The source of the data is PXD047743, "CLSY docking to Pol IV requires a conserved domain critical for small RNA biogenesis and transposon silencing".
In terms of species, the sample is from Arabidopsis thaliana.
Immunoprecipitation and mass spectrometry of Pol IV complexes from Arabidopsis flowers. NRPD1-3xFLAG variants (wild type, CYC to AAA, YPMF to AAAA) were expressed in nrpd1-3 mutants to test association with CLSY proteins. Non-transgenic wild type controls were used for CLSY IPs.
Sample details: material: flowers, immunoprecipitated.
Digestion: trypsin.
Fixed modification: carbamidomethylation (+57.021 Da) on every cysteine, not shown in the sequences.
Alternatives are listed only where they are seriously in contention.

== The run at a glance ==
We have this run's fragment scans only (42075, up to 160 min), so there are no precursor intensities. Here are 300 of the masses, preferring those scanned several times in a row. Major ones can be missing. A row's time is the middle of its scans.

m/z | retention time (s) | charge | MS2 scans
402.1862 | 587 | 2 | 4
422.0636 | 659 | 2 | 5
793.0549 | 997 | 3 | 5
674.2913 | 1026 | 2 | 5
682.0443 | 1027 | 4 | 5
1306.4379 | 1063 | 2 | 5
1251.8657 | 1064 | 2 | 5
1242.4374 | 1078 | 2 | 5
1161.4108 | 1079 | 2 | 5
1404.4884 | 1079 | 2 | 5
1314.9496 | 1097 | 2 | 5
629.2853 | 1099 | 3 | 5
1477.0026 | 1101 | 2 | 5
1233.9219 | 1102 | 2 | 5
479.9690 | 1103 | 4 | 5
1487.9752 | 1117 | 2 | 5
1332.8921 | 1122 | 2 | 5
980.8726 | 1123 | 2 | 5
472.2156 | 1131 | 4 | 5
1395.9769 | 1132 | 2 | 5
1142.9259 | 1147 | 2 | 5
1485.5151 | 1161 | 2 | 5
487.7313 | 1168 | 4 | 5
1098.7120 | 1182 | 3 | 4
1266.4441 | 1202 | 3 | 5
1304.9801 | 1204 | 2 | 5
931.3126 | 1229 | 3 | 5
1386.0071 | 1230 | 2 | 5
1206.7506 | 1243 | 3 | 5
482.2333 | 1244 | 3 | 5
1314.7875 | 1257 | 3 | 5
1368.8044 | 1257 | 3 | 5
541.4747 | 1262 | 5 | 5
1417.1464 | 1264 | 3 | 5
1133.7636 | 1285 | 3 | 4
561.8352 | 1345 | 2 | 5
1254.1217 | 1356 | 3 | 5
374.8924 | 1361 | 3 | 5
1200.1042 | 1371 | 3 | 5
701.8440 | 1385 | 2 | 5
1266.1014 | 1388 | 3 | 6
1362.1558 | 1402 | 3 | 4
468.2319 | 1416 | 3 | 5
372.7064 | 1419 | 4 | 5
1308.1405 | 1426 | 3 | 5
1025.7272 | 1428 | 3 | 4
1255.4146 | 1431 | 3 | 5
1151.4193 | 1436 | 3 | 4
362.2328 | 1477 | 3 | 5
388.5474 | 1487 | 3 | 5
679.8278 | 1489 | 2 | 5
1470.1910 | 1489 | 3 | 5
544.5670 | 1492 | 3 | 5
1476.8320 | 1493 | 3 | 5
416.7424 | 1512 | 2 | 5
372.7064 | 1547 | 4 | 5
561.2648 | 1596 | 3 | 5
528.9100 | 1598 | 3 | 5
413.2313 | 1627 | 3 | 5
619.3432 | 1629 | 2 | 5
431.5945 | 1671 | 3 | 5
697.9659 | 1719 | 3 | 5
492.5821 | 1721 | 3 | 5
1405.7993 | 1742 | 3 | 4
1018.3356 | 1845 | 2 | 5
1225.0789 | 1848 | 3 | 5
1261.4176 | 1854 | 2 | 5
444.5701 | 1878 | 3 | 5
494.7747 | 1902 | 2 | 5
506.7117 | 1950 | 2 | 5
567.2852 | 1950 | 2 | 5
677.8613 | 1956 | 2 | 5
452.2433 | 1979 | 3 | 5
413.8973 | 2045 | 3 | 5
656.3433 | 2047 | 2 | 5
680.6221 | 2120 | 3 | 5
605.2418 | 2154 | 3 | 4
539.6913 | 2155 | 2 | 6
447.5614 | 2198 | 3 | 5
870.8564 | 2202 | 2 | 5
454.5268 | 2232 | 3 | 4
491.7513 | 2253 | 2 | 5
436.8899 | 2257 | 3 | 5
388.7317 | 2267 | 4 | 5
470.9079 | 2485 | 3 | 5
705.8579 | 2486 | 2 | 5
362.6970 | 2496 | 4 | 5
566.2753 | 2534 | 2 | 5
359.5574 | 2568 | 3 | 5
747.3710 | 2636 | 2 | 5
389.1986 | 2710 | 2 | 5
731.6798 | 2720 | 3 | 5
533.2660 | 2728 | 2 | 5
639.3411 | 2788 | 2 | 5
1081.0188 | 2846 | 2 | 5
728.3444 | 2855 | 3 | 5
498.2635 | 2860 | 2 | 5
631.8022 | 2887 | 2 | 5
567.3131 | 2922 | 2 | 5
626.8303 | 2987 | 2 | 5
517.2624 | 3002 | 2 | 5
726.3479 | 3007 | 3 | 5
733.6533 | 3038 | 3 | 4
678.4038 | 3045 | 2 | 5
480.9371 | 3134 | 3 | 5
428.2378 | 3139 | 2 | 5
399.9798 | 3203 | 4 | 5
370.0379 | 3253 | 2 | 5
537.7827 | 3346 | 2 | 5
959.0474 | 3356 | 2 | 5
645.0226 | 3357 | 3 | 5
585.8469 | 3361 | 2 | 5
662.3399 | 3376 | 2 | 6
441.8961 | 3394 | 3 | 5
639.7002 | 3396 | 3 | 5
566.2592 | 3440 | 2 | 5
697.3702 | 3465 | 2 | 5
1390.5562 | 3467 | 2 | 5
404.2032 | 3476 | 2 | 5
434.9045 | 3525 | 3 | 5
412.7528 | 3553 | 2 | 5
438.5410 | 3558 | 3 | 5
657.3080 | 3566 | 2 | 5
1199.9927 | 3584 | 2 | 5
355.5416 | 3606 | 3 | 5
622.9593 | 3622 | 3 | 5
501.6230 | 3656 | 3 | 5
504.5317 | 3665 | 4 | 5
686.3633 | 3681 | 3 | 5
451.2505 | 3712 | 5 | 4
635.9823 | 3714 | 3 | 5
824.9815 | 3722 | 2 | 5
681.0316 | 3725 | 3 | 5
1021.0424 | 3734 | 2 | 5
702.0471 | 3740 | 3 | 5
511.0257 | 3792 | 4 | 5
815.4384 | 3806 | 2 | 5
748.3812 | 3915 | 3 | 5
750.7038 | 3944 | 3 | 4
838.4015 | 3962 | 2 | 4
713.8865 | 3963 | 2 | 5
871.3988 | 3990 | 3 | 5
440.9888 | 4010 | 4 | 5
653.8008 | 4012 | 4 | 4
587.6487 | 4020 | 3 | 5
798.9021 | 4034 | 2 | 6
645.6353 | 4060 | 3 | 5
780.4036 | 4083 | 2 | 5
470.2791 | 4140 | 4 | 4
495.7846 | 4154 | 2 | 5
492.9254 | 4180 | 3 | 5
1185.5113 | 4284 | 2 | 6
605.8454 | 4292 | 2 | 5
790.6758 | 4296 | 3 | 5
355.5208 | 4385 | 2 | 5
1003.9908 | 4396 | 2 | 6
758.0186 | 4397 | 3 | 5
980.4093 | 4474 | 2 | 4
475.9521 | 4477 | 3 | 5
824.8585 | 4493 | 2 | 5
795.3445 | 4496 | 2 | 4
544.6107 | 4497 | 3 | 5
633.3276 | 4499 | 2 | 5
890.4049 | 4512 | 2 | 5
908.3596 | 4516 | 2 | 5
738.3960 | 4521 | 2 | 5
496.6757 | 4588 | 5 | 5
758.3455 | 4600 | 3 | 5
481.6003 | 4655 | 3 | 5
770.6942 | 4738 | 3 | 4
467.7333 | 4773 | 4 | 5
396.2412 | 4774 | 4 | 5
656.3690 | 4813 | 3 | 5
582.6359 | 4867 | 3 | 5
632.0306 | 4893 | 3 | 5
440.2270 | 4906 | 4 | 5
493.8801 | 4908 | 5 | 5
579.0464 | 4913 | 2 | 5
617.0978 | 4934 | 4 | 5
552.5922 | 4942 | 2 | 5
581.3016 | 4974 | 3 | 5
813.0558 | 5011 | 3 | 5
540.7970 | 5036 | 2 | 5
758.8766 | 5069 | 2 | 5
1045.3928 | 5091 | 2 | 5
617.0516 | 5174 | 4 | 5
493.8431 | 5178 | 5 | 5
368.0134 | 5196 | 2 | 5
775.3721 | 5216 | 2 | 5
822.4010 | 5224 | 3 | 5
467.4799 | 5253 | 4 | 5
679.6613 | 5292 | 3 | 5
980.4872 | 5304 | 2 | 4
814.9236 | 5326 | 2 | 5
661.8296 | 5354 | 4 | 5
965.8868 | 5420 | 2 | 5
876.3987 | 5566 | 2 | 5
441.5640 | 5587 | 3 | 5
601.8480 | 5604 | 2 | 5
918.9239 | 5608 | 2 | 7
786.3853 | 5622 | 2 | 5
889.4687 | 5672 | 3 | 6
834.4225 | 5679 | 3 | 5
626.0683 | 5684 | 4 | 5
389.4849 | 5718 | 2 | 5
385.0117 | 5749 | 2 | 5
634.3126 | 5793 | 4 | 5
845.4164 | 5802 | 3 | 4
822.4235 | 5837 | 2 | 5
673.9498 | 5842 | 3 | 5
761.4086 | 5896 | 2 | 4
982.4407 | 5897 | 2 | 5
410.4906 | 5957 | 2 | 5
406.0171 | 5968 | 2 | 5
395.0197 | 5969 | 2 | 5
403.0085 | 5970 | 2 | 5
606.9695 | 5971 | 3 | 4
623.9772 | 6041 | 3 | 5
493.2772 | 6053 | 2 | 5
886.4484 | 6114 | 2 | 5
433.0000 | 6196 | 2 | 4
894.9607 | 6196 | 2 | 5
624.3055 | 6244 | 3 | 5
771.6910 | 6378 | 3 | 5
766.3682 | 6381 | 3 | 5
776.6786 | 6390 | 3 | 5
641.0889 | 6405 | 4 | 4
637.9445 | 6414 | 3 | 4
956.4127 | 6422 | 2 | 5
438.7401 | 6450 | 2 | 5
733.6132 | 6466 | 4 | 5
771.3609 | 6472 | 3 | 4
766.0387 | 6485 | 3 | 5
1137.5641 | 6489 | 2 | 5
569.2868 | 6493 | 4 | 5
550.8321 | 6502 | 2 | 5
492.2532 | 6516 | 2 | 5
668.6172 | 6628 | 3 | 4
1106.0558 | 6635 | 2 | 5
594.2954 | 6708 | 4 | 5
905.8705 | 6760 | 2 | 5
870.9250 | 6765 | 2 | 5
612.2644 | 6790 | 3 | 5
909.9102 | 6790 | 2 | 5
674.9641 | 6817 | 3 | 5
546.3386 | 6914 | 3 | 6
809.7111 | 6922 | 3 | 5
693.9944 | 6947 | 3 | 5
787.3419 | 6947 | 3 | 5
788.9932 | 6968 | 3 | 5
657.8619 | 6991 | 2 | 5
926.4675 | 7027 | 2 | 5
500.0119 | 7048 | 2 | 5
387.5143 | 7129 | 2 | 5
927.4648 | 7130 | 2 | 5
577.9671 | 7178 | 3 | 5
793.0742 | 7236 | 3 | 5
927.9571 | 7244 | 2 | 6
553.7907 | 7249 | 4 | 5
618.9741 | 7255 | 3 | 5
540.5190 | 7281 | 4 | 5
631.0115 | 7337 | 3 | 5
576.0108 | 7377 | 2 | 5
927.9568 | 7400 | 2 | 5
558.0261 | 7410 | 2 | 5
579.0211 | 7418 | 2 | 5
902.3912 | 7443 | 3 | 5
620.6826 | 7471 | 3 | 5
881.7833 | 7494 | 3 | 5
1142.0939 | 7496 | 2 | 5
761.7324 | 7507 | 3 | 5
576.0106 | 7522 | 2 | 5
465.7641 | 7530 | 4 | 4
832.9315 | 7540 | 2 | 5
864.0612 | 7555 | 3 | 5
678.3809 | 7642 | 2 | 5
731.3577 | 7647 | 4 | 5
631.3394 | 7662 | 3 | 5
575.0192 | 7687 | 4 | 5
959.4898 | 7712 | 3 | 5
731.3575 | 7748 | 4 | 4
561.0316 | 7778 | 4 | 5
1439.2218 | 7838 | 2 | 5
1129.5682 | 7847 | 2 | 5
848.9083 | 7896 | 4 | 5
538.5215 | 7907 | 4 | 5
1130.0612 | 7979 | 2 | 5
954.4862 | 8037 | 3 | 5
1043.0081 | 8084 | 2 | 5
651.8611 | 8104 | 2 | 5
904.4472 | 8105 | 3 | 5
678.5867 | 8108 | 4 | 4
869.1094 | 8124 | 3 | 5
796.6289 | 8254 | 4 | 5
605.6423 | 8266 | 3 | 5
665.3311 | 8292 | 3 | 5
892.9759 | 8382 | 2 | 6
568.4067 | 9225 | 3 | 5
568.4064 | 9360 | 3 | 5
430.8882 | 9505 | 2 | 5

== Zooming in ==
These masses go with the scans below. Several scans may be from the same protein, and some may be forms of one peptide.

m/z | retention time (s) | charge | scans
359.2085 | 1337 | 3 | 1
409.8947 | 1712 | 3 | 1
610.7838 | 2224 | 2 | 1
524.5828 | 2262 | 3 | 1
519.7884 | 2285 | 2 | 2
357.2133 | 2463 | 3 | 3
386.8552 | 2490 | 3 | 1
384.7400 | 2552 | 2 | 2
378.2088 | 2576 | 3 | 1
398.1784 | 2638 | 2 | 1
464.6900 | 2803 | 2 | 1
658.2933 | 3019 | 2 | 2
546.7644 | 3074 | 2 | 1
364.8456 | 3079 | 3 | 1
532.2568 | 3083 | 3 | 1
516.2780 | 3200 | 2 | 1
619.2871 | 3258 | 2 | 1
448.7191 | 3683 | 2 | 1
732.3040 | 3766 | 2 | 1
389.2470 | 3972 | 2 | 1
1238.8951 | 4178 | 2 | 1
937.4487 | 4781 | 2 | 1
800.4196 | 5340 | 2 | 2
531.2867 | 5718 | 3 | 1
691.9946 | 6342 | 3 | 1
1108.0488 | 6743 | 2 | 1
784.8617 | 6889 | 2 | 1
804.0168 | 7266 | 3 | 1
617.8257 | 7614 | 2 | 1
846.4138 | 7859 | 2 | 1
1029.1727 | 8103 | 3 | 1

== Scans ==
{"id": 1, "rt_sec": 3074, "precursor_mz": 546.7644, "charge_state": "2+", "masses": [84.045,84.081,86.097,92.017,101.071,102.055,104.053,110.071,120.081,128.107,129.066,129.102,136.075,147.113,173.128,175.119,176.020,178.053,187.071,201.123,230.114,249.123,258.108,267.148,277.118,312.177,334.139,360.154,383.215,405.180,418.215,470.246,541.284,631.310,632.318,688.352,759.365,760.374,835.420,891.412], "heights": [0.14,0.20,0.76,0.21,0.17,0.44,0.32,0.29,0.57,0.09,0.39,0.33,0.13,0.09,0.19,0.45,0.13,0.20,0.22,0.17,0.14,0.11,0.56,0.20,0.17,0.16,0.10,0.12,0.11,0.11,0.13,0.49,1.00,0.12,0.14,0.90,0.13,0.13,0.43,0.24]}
Leading candidate: AGEFFASAHR, 0.99
Marked peaks: 541.284 is y5 | 688.352 is y6 | 120.081 is immonium F | 258.108 is b3 | 470.246 is y4 | 175.119 is y1 | 102.055 is immonium E | 835.420 is y7 | 129.066 is b2 | 110.071 is immonium H | 187.071 is internal GE | 277.118 is internal EF | 101.071 is a2 | 312.177 is y2 | 84.045 is immonium E-H2O | 230.114 is a3 | 418.215 is y7++ | 249.123 is internal EF-CO | 405.180 is b4 | 383.215 is y3 | 334.139 is internal GEF

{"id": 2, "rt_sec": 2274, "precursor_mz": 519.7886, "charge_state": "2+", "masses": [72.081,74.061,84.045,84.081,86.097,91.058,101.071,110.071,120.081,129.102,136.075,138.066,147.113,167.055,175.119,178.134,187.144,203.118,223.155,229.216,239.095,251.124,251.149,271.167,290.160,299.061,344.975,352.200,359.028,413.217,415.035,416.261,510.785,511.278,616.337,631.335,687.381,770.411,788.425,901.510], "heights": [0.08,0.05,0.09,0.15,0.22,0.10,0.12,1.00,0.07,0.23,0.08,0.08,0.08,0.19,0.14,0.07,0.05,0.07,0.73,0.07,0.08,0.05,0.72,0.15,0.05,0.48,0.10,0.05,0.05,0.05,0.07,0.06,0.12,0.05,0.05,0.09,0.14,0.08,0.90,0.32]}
Leading candidate: HLTAAELQR, 0.99
Marked peaks: 110.071 is immonium H | 788.425 is y7 | 223.155 is a2 | 251.149 is b2 | 901.510 is y8 | 86.097 is immonium L/I | 175.119 is y1 | 687.381 is y6 | 101.071 is immonium Q | 510.785 is precursor-H2O++ | 84.045 is immonium E-H2O | 770.411 is y7-H2O | 203.118 is b4-H2O++ | 416.261 is y3 | 616.337 is y5 | 511.278 is precursor-NH3++ | 74.061 is immonium T | 352.200 is b3

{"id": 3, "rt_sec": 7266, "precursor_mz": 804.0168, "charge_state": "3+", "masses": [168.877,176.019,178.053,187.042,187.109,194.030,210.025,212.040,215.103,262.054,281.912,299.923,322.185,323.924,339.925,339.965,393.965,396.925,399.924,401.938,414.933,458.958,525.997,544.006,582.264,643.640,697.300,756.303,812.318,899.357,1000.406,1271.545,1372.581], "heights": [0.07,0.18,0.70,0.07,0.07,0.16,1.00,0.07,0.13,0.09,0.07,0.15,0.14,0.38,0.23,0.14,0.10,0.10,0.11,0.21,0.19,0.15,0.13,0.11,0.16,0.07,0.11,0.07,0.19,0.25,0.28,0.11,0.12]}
Leading candidate: VDLCCFDKTGTLTSDDMEFR, 0.90
Marked peaks: 1000.406 is y8 | 899.357 is y7 | 812.318 is y6 | 582.264 is y4 | 322.185 is y2 | 215.103 is b2 | 1372.581 is y12 | 1271.545 is y11 | 697.300 is y5 | 187.109 is a2

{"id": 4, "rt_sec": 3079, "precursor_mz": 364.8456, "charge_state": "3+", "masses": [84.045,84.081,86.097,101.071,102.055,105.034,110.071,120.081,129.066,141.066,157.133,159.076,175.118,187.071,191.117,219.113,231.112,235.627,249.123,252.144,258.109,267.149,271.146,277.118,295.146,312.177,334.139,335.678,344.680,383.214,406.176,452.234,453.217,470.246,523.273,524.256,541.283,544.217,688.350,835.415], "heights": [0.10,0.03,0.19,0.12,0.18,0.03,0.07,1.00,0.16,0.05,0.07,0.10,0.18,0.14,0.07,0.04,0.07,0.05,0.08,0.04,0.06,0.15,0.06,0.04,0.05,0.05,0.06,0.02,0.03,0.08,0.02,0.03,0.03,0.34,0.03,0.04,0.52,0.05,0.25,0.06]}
Same neutral mass as scan 1, at another charge and at about the same time. Shared peaks include that scan's b3, y1, y2, y3, y4, y5, y6 and y7.
Leading candidate: AGEFFASAHR, 0.99
Marked peaks: 120.081 is immonium F | 541.283 is y5 | 470.246 is y4 | 688.350 is y6 | 102.055 is immonium E | 175.118 is y1 | 129.066 is b2 | 267.149 is internal FF-CO | 187.071 is internal GE | 101.071 is a2 | 159.076 is internal AS | 84.045 is immonium E-H2O | 249.123 is internal EF-CO | 383.214 is y3 | 191.117 is internal FA-CO | 110.071 is immonium H | 334.139 is internal GEF | 271.146 is y5++ | 835.415 is y7 | 258.109 is b3 | 141.066 is internal AS-H2O | 295.146 is internal FF | 235.627 is y4++ | 312.177 is y2 | 277.118 is internal EF | 219.113 is internal FA | 524.256 is y5-NH3 | 523.273 is y5-H2O | 344.680 is y6++ | 452.234 is y4-H2O | 453.217 is y4-NH3 | 335.678 is y6-H2O++

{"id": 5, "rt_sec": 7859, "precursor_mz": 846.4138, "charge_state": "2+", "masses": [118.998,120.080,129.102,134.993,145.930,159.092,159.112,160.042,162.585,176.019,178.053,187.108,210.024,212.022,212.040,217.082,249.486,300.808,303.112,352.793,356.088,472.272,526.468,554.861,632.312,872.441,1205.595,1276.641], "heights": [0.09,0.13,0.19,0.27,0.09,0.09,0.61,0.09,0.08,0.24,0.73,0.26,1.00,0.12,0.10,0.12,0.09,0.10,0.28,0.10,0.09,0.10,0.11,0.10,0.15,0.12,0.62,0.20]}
Leading candidate: GMNLAPTFEVPSWSR, 0.90
Marked peaks: 1205.595 is y10 | 303.112 is b3 | 1276.641 is y11 | 632.312 is y5 | 120.080 is immonium F | 159.092 is immonium W

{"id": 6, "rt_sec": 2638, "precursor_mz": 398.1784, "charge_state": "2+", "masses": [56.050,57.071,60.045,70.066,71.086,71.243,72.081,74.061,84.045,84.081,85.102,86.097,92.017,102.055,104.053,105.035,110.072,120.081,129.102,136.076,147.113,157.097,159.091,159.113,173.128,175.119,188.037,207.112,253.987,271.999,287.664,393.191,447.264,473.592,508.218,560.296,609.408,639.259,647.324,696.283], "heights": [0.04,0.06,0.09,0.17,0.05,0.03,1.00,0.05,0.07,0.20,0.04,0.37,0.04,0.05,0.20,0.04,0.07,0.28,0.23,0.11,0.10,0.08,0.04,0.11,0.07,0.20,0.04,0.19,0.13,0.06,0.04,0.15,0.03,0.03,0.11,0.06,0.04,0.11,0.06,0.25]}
Leading candidate: VGMDSMR, 0.99
Marked peaks: 72.081 is immonium V | 696.283 is y6 | 129.102 is a2 | 104.053 is immonium M | 175.119 is y1 | 393.191 is y3 | 639.259 is y5 | 508.218 is y4 | 60.045 is immonium S | 157.097 is b2

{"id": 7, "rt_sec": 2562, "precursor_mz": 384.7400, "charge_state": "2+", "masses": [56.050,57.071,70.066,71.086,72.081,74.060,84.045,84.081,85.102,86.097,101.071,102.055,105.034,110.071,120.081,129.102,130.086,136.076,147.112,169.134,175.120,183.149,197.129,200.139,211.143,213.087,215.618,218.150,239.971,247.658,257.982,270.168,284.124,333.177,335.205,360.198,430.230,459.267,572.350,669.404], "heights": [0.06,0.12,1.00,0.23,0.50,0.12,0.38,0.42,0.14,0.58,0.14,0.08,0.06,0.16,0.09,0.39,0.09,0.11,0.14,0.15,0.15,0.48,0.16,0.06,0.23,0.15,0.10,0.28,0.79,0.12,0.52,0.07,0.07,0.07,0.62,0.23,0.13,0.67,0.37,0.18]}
Leading candidate: VPIVGQR, 0.99
Marked peaks: 70.066 is immonium P | 459.267 is y4 | 335.205 is y6++ | 86.097 is immonium L/I | 72.081 is immonium V | 183.149 is internal PI-CO | 84.045 is immonium Q-NH3 | 572.350 is y5 | 360.198 is y3 | 211.143 is internal PI | 669.404 is y6 | 197.129 is b2 | 169.134 is a2 | 175.120 is y1 | 101.071 is immonium Q

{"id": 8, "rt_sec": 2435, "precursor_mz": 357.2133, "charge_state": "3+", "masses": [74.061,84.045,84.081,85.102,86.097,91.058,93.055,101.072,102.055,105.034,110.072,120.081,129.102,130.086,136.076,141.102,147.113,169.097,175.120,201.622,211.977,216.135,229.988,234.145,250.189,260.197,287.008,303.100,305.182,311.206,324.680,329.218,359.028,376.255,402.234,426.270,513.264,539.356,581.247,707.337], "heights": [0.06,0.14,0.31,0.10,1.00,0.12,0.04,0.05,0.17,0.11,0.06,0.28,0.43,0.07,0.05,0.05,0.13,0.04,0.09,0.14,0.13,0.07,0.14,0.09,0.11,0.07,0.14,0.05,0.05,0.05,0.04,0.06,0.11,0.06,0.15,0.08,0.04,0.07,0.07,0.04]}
Leading candidate: SKLPLEPASK, 0.99
Marked peaks: 86.097 is immonium L/I | 129.102 is y1-H2O | 84.081 is immonium K-NH3 | 102.055 is immonium E | 402.234 is y4 | 84.045 is immonium E-H2O | 201.622 is y4++ | 147.113 is y1 | 234.145 is y2 | 426.270 is b4 | 130.086 is y1-NH3 | 539.356 is b5 | 216.135 is b2 | 329.218 is b3 | 74.061 is y1++ | 311.206 is b3-H2O | 305.182 is y3 | 141.102 is internal PA-CO | 169.097 is internal PA | 513.264 is y5-H2O

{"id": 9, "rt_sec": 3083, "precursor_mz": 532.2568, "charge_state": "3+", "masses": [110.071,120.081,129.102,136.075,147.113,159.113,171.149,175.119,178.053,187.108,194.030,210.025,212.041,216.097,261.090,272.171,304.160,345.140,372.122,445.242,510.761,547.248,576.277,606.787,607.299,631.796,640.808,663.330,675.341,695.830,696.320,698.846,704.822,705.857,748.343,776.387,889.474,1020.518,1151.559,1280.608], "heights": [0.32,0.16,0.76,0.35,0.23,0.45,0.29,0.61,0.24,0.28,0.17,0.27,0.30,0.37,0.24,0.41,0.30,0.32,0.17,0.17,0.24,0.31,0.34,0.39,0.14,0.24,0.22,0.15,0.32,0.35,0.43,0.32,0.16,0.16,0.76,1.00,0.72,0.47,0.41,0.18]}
Leading candidate: VSQEMMITKNEER, 0.99
Marked peaks: 776.387 is y6 | 748.343 is y12++ | 889.474 is y7 | 175.119 is y1 | 1020.518 is y8 | 159.113 is a2 | 696.320 is y11-NH3++ | 1151.559 is y9 | 216.097 is internal SQ | 695.830 is y11-H2O++ | 576.277 is y9++ | 345.140 is internal SQE | 675.341 is y5 | 547.248 is y4 | 304.160 is y2 | 187.108 is b2 | 510.761 is y8++ | 631.796 is y10-H2O++ | 261.090 is internal EM | 640.808 is y10++ | 1280.608 is y10 | 445.242 is y7++ | 704.822 is y11++

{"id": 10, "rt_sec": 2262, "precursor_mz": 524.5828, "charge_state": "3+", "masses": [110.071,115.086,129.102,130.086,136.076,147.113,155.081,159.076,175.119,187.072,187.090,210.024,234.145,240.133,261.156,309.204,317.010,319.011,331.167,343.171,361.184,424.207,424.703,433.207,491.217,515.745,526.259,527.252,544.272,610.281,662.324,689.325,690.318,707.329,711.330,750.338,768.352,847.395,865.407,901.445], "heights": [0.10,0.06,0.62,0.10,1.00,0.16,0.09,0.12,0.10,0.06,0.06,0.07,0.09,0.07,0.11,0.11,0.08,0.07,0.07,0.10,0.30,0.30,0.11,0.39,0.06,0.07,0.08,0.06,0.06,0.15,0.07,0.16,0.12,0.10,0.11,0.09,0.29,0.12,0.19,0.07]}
Leading candidate: QKGTEYPGTGEYNK, 0.99
Marked peaks: 136.076 is immonium Y | 129.102 is y1-H2O | 433.207 is y8++ | 768.352 is y7 | 865.407 is y8 | 147.113 is y1 | 689.325 is b6-H2O | 610.281 is y5 | 847.395 is y8-H2O | 159.076 is internal GT | 261.156 is y2 | 711.330 is y6 | 130.086 is y1-NH3 | 707.329 is b6 | 750.338 is y7-H2O | 155.081 is internal PG | 526.259 is b5-H2O | 240.133 is b2-NH3 | 187.072 is internal GE | 544.272 is b5

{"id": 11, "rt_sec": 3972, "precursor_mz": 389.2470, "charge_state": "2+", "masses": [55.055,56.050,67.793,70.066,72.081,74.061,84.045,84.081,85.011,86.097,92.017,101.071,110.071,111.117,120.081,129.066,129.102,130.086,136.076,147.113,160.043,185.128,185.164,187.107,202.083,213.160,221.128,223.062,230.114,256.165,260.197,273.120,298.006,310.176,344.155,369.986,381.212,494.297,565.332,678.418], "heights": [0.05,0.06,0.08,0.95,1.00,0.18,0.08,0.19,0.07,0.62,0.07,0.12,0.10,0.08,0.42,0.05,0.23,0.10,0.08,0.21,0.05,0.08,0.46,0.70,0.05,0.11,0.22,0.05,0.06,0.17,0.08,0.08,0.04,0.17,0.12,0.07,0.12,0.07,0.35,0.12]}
Leading candidate: VLALAYK, 0.99
Marked peaks: 72.081 is immonium V | 86.097 is immonium L/I | 185.164 is a2 | 565.332 is y5 | 129.102 is y1-H2O | 147.113 is y1 | 84.081 is immonium K-NH3 | 310.176 is y2 | 256.165 is internal ALA | 678.418 is y6 | 381.212 is y3 | 213.160 is b2 | 130.086 is y1-NH3 | 185.128 is internal LA | 136.076 is immonium Y | 494.297 is y4

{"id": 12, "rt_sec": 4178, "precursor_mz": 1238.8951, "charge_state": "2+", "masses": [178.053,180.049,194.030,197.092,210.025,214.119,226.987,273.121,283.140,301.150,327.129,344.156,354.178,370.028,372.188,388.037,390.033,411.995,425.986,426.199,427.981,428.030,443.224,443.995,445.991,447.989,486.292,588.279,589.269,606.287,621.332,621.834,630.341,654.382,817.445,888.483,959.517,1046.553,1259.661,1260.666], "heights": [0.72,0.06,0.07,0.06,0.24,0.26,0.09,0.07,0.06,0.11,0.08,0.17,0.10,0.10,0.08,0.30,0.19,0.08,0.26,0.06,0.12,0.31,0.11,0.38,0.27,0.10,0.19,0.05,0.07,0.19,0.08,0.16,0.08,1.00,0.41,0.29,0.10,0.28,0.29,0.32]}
Leading candidate: unknown

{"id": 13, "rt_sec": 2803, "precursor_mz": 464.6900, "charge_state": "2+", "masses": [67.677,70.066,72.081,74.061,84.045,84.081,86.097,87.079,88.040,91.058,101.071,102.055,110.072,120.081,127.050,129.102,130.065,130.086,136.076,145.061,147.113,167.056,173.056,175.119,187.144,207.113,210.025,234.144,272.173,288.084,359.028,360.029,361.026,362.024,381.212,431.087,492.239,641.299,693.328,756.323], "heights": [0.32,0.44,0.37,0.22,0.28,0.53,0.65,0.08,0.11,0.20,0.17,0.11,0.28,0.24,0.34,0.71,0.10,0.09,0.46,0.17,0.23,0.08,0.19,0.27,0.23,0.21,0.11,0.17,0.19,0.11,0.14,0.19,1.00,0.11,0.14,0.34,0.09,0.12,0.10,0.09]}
Leading candidate: GDDMEFSK, 0.99
Marked peaks: 129.102 is y1-H2O | 84.081 is immonium K-NH3 | 84.045 is immonium E-H2O | 120.081 is immonium F | 147.113 is y1 | 173.056 is b2 | 234.144 is y2 | 145.061 is a2 | 381.212 is y3 | 641.299 is y5 | 288.084 is b3 | 102.055 is immonium E | 88.040 is immonium D | 130.086 is y1-NH3 | 492.239 is y4-H2O | 756.323 is y6

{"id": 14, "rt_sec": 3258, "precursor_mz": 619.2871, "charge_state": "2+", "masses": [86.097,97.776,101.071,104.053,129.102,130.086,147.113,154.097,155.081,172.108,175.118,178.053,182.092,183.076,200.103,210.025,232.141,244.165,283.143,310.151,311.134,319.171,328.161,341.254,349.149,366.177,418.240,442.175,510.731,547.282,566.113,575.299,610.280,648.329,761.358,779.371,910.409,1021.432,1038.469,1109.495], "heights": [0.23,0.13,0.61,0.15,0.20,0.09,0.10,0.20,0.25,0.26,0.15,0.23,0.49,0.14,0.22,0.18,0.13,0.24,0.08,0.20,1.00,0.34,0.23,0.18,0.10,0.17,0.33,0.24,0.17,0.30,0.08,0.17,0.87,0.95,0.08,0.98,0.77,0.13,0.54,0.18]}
Leading candidate: QAQMMTEVSGR, 0.99
Marked peaks: 311.134 is b3-NH3 | 779.371 is y7 | 648.329 is y6 | 610.280 is precursor-H2O++ | 910.409 is y8 | 101.071 is a1 | 1038.469 is y9 | 182.092 is b2-H2O | 319.171 is y3 | 418.240 is y4 | 547.282 is y5 | 172.108 is a2 | 442.175 is b4-NH3 | 328.161 is b3 | 200.103 is b2 | 310.151 is b3-H2O | 1109.495 is y10 | 510.731 is y9-H2O++ | 175.118 is y1 | 104.053 is immonium M | 183.076 is b2-NH3 | 1021.432 is y9-NH3 | 232.141 is y2 | 761.358 is y7-H2O

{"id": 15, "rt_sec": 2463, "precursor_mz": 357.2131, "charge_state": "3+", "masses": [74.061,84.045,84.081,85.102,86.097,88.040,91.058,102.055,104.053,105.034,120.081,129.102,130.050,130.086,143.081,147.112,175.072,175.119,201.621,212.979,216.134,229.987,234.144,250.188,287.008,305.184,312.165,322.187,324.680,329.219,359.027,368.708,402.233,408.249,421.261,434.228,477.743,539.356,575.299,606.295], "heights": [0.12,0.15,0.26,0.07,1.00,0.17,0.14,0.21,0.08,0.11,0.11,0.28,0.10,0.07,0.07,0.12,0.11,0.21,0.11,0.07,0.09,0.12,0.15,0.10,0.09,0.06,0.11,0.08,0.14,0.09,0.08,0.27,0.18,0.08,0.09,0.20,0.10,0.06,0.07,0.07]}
The same precursor as scan 8 and at about the same time. Shared peaks include scan 8's b3, b5, y1, y1++, y2, y3, y4 and y4++.
Leading candidate: SKLPLEPASK, 0.99
Marked peaks: 86.097 is immonium L/I | 129.102 is y1-H2O | 84.081 is immonium K-NH3 | 102.055 is immonium E | 402.233 is y4 | 84.045 is immonium E-H2O | 234.144 is y2 | 74.061 is y1++ | 147.112 is y1 | 201.621 is y4++ | 216.134 is b2 | 329.219 is b3 | 130.086 is y1-NH3 | 305.184 is y3 | 539.356 is b5

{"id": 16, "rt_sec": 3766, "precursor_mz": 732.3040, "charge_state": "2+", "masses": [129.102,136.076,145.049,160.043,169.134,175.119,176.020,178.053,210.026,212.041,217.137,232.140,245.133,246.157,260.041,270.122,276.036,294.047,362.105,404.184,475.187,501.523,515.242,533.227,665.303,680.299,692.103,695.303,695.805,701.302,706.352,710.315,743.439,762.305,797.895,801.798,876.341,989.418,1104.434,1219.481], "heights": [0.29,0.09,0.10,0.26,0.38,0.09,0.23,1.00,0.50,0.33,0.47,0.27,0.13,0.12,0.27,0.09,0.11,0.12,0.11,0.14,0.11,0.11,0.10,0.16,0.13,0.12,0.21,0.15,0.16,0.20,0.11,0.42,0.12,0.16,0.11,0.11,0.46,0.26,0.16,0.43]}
Leading candidate: IMDDLNNDEGDGR, 0.99
Marked peaks: 217.137 is a2 | 876.341 is y8 | 1219.481 is y11 | 232.140 is y2 | 989.418 is y9 | 533.227 is y5 | 1104.434 is y10 | 762.305 is y7 | 404.184 is y4 | 245.133 is b2 | 475.187 is b4 | 175.119 is y1

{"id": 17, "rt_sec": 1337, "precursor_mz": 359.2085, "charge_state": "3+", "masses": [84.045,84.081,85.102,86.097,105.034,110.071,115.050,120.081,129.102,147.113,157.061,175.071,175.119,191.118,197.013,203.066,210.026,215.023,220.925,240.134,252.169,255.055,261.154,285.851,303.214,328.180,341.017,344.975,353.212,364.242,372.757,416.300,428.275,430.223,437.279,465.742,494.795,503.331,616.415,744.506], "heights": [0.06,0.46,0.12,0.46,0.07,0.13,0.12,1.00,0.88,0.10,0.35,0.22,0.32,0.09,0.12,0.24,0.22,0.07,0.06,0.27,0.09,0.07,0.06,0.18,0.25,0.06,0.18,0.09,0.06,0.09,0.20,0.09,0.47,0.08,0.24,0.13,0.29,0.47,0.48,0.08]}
Leading candidate: SDEKLSIKR, 0.99
Marked peaks: 616.415 is y5 | 503.331 is y4 | 428.275 is y7-H2O++ | 86.097 is immonium L/I | 84.081 is immonium K-NH3 | 175.119 is y1 | 494.795 is y8++ | 303.214 is y2 | 437.279 is y7++ | 203.066 is b2 | 175.071 is a2 | 372.757 is y6++ | 416.300 is y3 | 364.242 is y6-NH3++ | 252.169 is y4++ | 744.506 is y6 | 84.045 is immonium E-H2O

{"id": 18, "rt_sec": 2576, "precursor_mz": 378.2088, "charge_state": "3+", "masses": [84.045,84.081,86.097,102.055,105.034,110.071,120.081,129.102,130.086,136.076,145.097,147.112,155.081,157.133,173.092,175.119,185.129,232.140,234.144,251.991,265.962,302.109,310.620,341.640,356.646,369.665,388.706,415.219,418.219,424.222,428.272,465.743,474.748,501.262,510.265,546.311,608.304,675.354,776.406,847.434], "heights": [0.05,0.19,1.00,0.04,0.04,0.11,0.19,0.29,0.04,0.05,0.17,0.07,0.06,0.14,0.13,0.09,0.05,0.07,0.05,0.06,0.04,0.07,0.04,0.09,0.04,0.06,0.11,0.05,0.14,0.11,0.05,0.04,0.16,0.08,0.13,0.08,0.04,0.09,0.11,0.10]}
Leading candidate: IATATEKWGR, 0.99
Marked peaks: 86.097 is immonium L/I | 84.081 is immonium K-NH3 | 145.097 is internal AT-CO | 474.748 is y8++ | 418.219 is y3 | 157.133 is a2 | 173.092 is internal AT | 510.265 is y9++ | 388.706 is y6++ | 424.222 is y7++ | 776.406 is y6 | 847.434 is y7 | 675.354 is y5 | 175.119 is y1 | 501.262 is y9-H2O++ | 546.311 is y4 | 232.140 is y2 | 155.081 is internal AT-H2O | 415.219 is y7-H2O++ | 185.129 is b2 | 84.045 is immonium E-H2O | 102.055 is immonium E | 465.743 is y8-H2O++

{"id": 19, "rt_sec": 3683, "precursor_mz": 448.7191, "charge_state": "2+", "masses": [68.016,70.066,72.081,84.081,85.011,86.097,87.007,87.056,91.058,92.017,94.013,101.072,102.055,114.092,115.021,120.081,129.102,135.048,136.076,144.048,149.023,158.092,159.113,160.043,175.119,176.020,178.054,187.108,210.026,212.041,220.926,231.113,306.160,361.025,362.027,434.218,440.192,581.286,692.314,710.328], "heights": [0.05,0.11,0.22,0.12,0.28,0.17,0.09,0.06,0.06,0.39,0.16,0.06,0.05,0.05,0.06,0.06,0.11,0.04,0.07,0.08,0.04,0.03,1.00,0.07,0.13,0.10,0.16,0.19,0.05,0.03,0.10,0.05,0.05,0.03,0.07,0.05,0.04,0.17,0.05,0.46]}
Leading candidate: SVEFQMR, 0.99
Marked peaks: 159.113 is a2 | 710.328 is y5 | 72.081 is immonium V | 187.108 is b2 | 581.286 is y4 | 175.119 is y1 | 101.072 is immonium Q | 120.081 is immonium F | 434.218 is y3 | 692.314 is y5-H2O | 306.160 is y2 | 102.055 is immonium E | 158.092 is y1-NH3

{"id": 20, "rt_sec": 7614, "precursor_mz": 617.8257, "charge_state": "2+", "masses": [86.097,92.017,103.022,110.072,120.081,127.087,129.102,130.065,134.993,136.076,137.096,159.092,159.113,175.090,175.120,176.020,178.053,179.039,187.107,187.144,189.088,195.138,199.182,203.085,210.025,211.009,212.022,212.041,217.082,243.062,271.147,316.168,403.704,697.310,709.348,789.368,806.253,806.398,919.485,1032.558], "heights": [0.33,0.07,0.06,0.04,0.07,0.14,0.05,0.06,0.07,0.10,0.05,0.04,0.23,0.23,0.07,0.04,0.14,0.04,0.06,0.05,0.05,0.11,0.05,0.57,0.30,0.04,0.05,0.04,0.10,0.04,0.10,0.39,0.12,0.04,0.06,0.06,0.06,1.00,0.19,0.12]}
Leading candidate: AMLLPNCLFR, 0.98
Marked peaks: 806.398 is y6 | 203.085 is b2 | 316.168 is b3 | 86.097 is immonium L/I | 175.090 is a2 | 919.485 is y7 | 403.704 is y6++ | 1032.558 is y8 | 175.120 is y1 | 120.081 is immonium F | 789.368 is y6-NH3 | 709.348 is y5

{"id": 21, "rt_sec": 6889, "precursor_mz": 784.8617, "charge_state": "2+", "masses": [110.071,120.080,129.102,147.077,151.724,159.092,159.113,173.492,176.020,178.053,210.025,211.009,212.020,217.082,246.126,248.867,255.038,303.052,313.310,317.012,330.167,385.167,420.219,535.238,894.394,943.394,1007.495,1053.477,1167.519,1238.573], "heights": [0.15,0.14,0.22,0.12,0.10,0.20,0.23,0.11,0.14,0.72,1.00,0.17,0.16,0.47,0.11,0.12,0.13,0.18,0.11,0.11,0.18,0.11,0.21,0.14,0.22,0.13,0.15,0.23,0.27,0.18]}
Leading candidate: TDIACLDMLDTGSR at M+1, 0.90
Marked peaks: 217.082 is b2 | 1167.519 is y10 | 894.394 is y8 | 420.219 is y4 | 330.167 is b3 | 1238.573 is y11 | 1007.495 is y9 | 535.238 is y5

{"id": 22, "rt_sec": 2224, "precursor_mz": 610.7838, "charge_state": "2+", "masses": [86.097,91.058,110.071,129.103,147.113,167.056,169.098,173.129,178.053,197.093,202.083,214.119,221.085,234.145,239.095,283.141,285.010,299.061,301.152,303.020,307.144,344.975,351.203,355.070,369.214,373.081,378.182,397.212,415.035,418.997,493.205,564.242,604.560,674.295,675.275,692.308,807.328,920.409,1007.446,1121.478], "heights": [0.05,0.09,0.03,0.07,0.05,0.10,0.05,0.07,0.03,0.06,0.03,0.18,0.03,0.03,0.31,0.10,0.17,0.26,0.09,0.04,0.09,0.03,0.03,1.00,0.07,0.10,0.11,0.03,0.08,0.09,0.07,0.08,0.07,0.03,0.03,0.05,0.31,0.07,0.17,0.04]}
Leading candidate: VNSIDQADACK, 0.99
Marked peaks: 807.328 is y7 | 214.119 is b2 | 1007.446 is y9 | 378.182 is y3 | 283.141 is b3-H2O | 301.152 is b3 | 307.144 is y2 | 564.242 is y5 | 129.103 is y1-H2O | 920.409 is y8 | 493.205 is y4 | 197.093 is b2-NH3 | 147.113 is y1 | 692.308 is y6 | 86.097 is immonium L/I | 1121.478 is y10 | 397.212 is b4-NH3 | 675.275 is y6-NH3 | 674.295 is y6-H2O

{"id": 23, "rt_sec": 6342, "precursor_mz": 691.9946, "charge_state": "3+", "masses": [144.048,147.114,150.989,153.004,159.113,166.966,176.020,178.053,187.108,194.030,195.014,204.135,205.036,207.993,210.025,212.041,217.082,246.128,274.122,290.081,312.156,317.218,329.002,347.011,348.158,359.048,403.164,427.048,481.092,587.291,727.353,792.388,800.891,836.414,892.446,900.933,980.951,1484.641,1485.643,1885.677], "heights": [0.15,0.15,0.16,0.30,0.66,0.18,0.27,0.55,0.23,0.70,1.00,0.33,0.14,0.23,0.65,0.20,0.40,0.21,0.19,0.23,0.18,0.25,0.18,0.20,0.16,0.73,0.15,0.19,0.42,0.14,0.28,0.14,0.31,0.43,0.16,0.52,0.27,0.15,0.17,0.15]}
Leading candidate: ICEAFGANRYPFSEDLGK, 0.99
Marked peaks: 159.113 is y3++ | 900.933 is y16++ | 836.414 is y15++ | 204.135 is y2 | 800.891 is y14++ | 727.353 is y13++ | 980.951 is y17++ | 317.218 is y3 | 187.108 is y2-NH3 | 246.128 is a2 | 274.122 is b2 | 892.446 is y8 | 348.158 is internal EAF | 403.164 is b3 | 147.114 is y1 | 792.388 is y14-NH3++

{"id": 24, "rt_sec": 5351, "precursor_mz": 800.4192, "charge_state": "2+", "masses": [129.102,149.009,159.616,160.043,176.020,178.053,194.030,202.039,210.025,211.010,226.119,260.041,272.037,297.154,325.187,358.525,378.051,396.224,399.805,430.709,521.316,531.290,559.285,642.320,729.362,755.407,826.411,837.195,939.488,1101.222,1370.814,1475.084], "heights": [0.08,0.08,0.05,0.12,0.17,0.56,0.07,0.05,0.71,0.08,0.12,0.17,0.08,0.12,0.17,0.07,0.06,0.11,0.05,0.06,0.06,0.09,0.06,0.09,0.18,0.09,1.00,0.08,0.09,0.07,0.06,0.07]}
Leading candidate: unassigned

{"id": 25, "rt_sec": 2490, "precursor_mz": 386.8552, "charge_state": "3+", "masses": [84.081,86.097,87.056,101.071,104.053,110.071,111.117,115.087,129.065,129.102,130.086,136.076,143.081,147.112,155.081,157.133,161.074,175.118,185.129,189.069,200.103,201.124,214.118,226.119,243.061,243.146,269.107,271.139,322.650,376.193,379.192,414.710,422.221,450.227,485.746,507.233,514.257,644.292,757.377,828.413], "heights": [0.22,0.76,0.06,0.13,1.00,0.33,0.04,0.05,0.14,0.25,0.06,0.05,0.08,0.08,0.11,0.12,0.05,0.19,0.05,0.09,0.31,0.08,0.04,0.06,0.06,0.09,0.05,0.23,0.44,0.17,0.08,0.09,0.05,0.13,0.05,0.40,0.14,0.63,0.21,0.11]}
Leading candidate: MGAAAIHMSNR, 0.99
Marked peaks: 104.053 is immonium M | 86.097 is immonium L/I | 644.292 is y5 | 322.650 is y5++ | 507.233 is y4 | 110.071 is immonium H | 200.103 is internal GAA | 271.139 is internal GAAA | 757.377 is y6 | 175.118 is y1 | 376.193 is y3 | 514.257 is y10++ | 129.065 is internal GA | 450.227 is y8++ | 101.071 is internal GA-CO | 157.133 is internal AI-CO | 828.413 is y7 | 189.069 is b2 | 414.710 is y7++ | 379.192 is y6++ | 143.081 is internal AA | 87.056 is immonium N | 161.074 is a2 | 115.087 is internal AA-CO | 269.107 is internal HM | 185.129 is internal AI | 485.746 is y9++ | 214.118 is internal AAA

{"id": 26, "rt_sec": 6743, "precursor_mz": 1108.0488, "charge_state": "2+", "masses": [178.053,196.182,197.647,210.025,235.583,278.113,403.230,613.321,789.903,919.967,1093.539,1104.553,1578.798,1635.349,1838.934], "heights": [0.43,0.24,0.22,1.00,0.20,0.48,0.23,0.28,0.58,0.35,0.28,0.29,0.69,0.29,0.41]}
Leading candidate: YNVPYPTLYAIESENKDAK, 0.60; anything else, 0.40
Marked peaks: 1578.798 is y14 | 789.903 is y14++ | 278.113 is b2 | 919.967 is y16++ | 1104.553 is y10 | 1093.539 is b9-H2O

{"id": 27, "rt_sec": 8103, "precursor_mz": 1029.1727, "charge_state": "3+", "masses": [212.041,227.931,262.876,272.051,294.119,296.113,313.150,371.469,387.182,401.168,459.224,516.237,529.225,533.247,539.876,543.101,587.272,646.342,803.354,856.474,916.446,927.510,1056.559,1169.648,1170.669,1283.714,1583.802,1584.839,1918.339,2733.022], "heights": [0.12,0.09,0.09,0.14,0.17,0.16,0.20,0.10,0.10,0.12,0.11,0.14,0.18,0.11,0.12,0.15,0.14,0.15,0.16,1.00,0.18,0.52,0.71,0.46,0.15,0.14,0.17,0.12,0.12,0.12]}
Leading candidate: SATAQQSEIETEQVGEDLLEAPLLQEEK, 0.90
Marked peaks: 856.474 is y7 | 1056.559 is y9 | 927.510 is y8 | 1169.648 is y10 | 313.150 is b4-H2O | 916.446 is b9 | 1583.802 is y14 | 803.354 is b8 | 646.342 is y5 | 516.237 is y4-NH3 | 587.272 is b6 | 401.168 is internal VGED | 459.224 is b5 | 533.247 is y4 | 387.182 is y3-H2O

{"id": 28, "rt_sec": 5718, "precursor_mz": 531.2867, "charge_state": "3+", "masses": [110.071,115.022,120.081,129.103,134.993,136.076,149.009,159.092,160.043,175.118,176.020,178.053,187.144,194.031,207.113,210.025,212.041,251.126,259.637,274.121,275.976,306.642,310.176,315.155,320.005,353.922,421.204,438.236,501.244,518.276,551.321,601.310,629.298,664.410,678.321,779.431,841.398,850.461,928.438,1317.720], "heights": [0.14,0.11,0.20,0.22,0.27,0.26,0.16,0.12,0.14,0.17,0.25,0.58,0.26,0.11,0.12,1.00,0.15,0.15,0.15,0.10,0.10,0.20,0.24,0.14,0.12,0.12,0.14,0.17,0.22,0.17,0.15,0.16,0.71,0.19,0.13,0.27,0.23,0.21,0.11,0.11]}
Leading candidate: TRDQQLADLIQYK, 0.99
Marked peaks: 629.298 is b5 | 779.431 is y6 | 136.076 is immonium Y | 310.176 is y2 | 501.244 is b4 | 129.103 is y1-H2O | 850.461 is y7 | 306.642 is b5-NH3++ | 664.410 is y5 | 438.236 is y3 | 601.310 is a5 | 551.321 is y4 | 251.126 is b4++ | 315.155 is b5++ | 421.204 is y3-NH3 | 928.438 is b8

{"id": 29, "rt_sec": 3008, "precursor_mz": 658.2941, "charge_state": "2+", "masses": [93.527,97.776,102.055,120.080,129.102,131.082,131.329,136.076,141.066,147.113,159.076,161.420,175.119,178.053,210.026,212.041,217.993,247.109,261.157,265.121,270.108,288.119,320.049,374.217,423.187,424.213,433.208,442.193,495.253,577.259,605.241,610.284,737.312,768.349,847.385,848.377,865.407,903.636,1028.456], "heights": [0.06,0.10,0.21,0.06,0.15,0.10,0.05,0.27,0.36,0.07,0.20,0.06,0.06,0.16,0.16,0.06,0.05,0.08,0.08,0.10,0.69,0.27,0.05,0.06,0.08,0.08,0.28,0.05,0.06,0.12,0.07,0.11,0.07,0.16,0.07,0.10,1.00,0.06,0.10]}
Against scan 10, the neutral mass is about 256.15 Da lighter. Recurring here: scan 10's y1, y2, y5, y7, y8 and y8++. Moved by the same mass: scan 10's b5 to 288.119 (b3 here).
Leading candidate: GTEYPGTGEYNK, 0.99
Marked peaks: 865.407 is y8 | 270.108 is b3-H2O | 141.066 is b2-H2O | 433.208 is y8++ | 136.076 is immonium Y | 288.119 is b3 | 102.055 is immonium E | 159.076 is b2 | 768.349 is y7 | 129.102 is y1-H2O | 610.284 is y5 | 1028.456 is y9 | 848.377 is y8-NH3 | 131.082 is a2 | 261.157 is y2 | 424.213 is y3 | 147.113 is y1 | 847.385 is y8-H2O | 442.193 is internal PGTGE

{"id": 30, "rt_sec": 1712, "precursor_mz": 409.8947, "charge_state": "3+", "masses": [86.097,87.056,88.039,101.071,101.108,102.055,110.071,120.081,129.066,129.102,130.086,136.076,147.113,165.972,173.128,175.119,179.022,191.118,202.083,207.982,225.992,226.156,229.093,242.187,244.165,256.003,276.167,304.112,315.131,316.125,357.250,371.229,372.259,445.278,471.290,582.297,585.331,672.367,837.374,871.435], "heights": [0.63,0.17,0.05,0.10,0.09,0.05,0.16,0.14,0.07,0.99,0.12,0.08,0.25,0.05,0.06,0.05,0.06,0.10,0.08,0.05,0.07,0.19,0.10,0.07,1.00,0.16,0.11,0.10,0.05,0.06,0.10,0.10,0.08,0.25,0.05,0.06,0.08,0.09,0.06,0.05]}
Leading candidate: KLEGQSNNIPK, 0.99
Marked peaks: 244.165 is y2 | 129.102 is y1-H2O | 86.097 is immonium L/I | 147.113 is y1 | 226.156 is y2-H2O | 87.056 is immonium N | 130.086 is y1-NH3 | 101.071 is immonium Q | 371.229 is b3 | 229.093 is internal NN | 357.250 is y3 | 101.108 is a1 | 672.367 is y6 | 585.331 is y5 | 202.083 is internal SN | 242.187 is b2 | 316.125 is internal SNN | 315.131 is internal EGQ | 471.290 is y4 | 871.435 is b8 | 102.055 is immonium E

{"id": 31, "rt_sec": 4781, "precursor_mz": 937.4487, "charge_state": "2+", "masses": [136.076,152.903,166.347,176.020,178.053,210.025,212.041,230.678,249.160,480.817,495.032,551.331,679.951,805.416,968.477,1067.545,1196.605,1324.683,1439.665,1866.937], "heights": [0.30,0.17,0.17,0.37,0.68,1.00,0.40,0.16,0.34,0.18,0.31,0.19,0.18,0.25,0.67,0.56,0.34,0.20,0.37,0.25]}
Leading candidate: IYSADQEVYNGSVTTAR, 0.90
Marked peaks: 968.477 is y9 | 1067.545 is y10 | 1439.665 is y13 | 249.160 is a2 | 1196.605 is y11 | 136.076 is immonium Y | 805.416 is y8

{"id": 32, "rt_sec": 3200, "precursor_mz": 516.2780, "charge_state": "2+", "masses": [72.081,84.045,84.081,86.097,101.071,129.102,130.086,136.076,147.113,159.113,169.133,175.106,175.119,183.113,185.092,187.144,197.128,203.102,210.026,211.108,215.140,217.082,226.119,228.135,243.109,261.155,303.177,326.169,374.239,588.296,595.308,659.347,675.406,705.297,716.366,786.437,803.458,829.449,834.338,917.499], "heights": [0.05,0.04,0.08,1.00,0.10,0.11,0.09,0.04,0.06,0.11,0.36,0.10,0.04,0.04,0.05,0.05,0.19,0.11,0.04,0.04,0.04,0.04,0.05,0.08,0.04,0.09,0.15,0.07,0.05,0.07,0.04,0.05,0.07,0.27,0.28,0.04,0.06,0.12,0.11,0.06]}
Leading candidate: TTIGAGLDQR, 0.85; anything else, 0.15
Marked peaks: 86.097 is immonium L/I | 716.366 is y7 | 197.128 is internal TI-H2O | 303.177 is y2 | 829.449 is y8 | 203.102 is b2 | 101.071 is immonium Q | 175.106 is a2 | 187.144 is internal TI-CO | 185.092 is b2-H2O | 659.347 is y6 | 84.045 is immonium Q-NH3 | 175.119 is y1 | 215.140 is internal TI
Apparently also in the isolation window: INQSTLLNK/2 at m/z 515.80, with 147.113 is y1 | 228.135 is b2 | 261.155 is y2 | 374.239 is y3 | 675.406 is y6 | 803.458 is y7 | 917.499 is y8

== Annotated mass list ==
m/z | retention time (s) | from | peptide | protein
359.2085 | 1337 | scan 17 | SDEKLSIKR | PDR2
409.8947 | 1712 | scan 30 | KLEGQSNNIPK | PEX14
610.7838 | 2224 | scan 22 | VNSIDQADACK | PDR2
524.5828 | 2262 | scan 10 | QKGTEYPGTGEYNK | MSRB2
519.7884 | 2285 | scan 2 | HLTAAELQR | PDR2
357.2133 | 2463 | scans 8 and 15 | SKLPLEPASK | PDR2
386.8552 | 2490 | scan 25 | MGAAAIHMSNR | CUT1
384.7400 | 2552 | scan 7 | VPIVGQR | PDR2
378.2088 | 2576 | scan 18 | IATATEKWGR | PDR2
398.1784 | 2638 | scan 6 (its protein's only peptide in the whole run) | VGMDSMR | At1g30440 (rests on one peptide)
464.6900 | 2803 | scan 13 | GDDMEFSK | Methyltransferase type 12 domain-containing protein (A0A384KRQ5)
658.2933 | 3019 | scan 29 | GTEYPGTGEYNK | MSRB2
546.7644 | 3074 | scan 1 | AGEFFASAHR | VHA-a2
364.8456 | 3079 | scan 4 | AGEFFASAHR | VHA-a2
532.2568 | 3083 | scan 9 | VSQEMMITKNEER | PEX14
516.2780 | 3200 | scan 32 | TTIGAGLDQR | VHA-a2
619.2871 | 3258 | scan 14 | QAQMMTEVSGR | VHA-a2
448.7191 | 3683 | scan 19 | SVEFQMR | CUT1 (or a close relative)
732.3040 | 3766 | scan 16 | IMDDLNNDEGDGR | PDR2
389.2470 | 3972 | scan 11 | VLALAYK | PDR2
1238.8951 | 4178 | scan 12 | unknown | -
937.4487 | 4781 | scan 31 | IYSADQEVYNGSVTTAR | PEX14
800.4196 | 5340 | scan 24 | unknown | -
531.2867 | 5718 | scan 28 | TRDQQLADLIQYK | Methyltransferase type 12 domain-containing protein (A0A384KRQ5)
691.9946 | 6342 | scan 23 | ICEAFGANRYPFSEDLGK | VHA-a2
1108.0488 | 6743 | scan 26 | YNVPYPTLYAIESENKDAK (uncertain) | Glutathione S-transferase 3, mitochondrial (F4IBL0), if the peptide is right
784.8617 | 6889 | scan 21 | TDIACLDMLDTGSR at M+1 | -
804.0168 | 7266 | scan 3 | VDLCCFDKTGTLTSDDMEFR | PDR2
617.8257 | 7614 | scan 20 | AMLLPNCLFR | CUT1 (or a close relative)
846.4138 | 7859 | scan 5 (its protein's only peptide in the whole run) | GMNLAPTFEVPSWSR | SERGT1 (rests on one peptide)
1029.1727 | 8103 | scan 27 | SATAQQSEIETEQVGEDLLEAPLLQEEK | VHA-a2

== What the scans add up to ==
- Scans 1, 4, 14, 23, 27 and 32: 5 peptides of V-type proton ATPase subunit a2 (VHA-a2, Q9SJT7). These scans cover residues 145-182, 260-288 and 294-303 of its 821 residues.
- Scans 2, 3, 7, 8, 11, 15, 16, 17, 18 and 22: 9 peptides of Probable manganese-transporting ATPase PDR2 (PDR2, Q9LT02). These scans cover residues 84-94, 171-180, 323-338, 485-504, 637-643, 852-861, 881-889 and 895-907 of its 1179 residues.
- Scans 9, 30 and 31: 3 peptides of Peroxisomal membrane protein PEX14 (PEX14, Q9FXT6). These scans cover residues 227-239 and 265-292 of its 507 residues.
- Scans 10 and 29: 2 peptides of Peptide methionine sulfoxide reductase B2, chloroplastic (MSRB2, Q9C5C8). These scans cover residues 94-107 of its 202 residues.
- Scans 13 and 28: 2 peptides of Methyltransferase type 12 domain-containing protein (At3g05100, A0A384KRQ5). These scans cover residues 109-121 and 234-241 of its 336 residues.
- Scans 19, 20 and 25: 3 peptides of 3-ketoacyl-CoA synthase 6 (CUT1, Q9XF43). These scans cover residues 124-130 and 266-286 of its 497 residues. 2 of the peptides could also come from a close relative.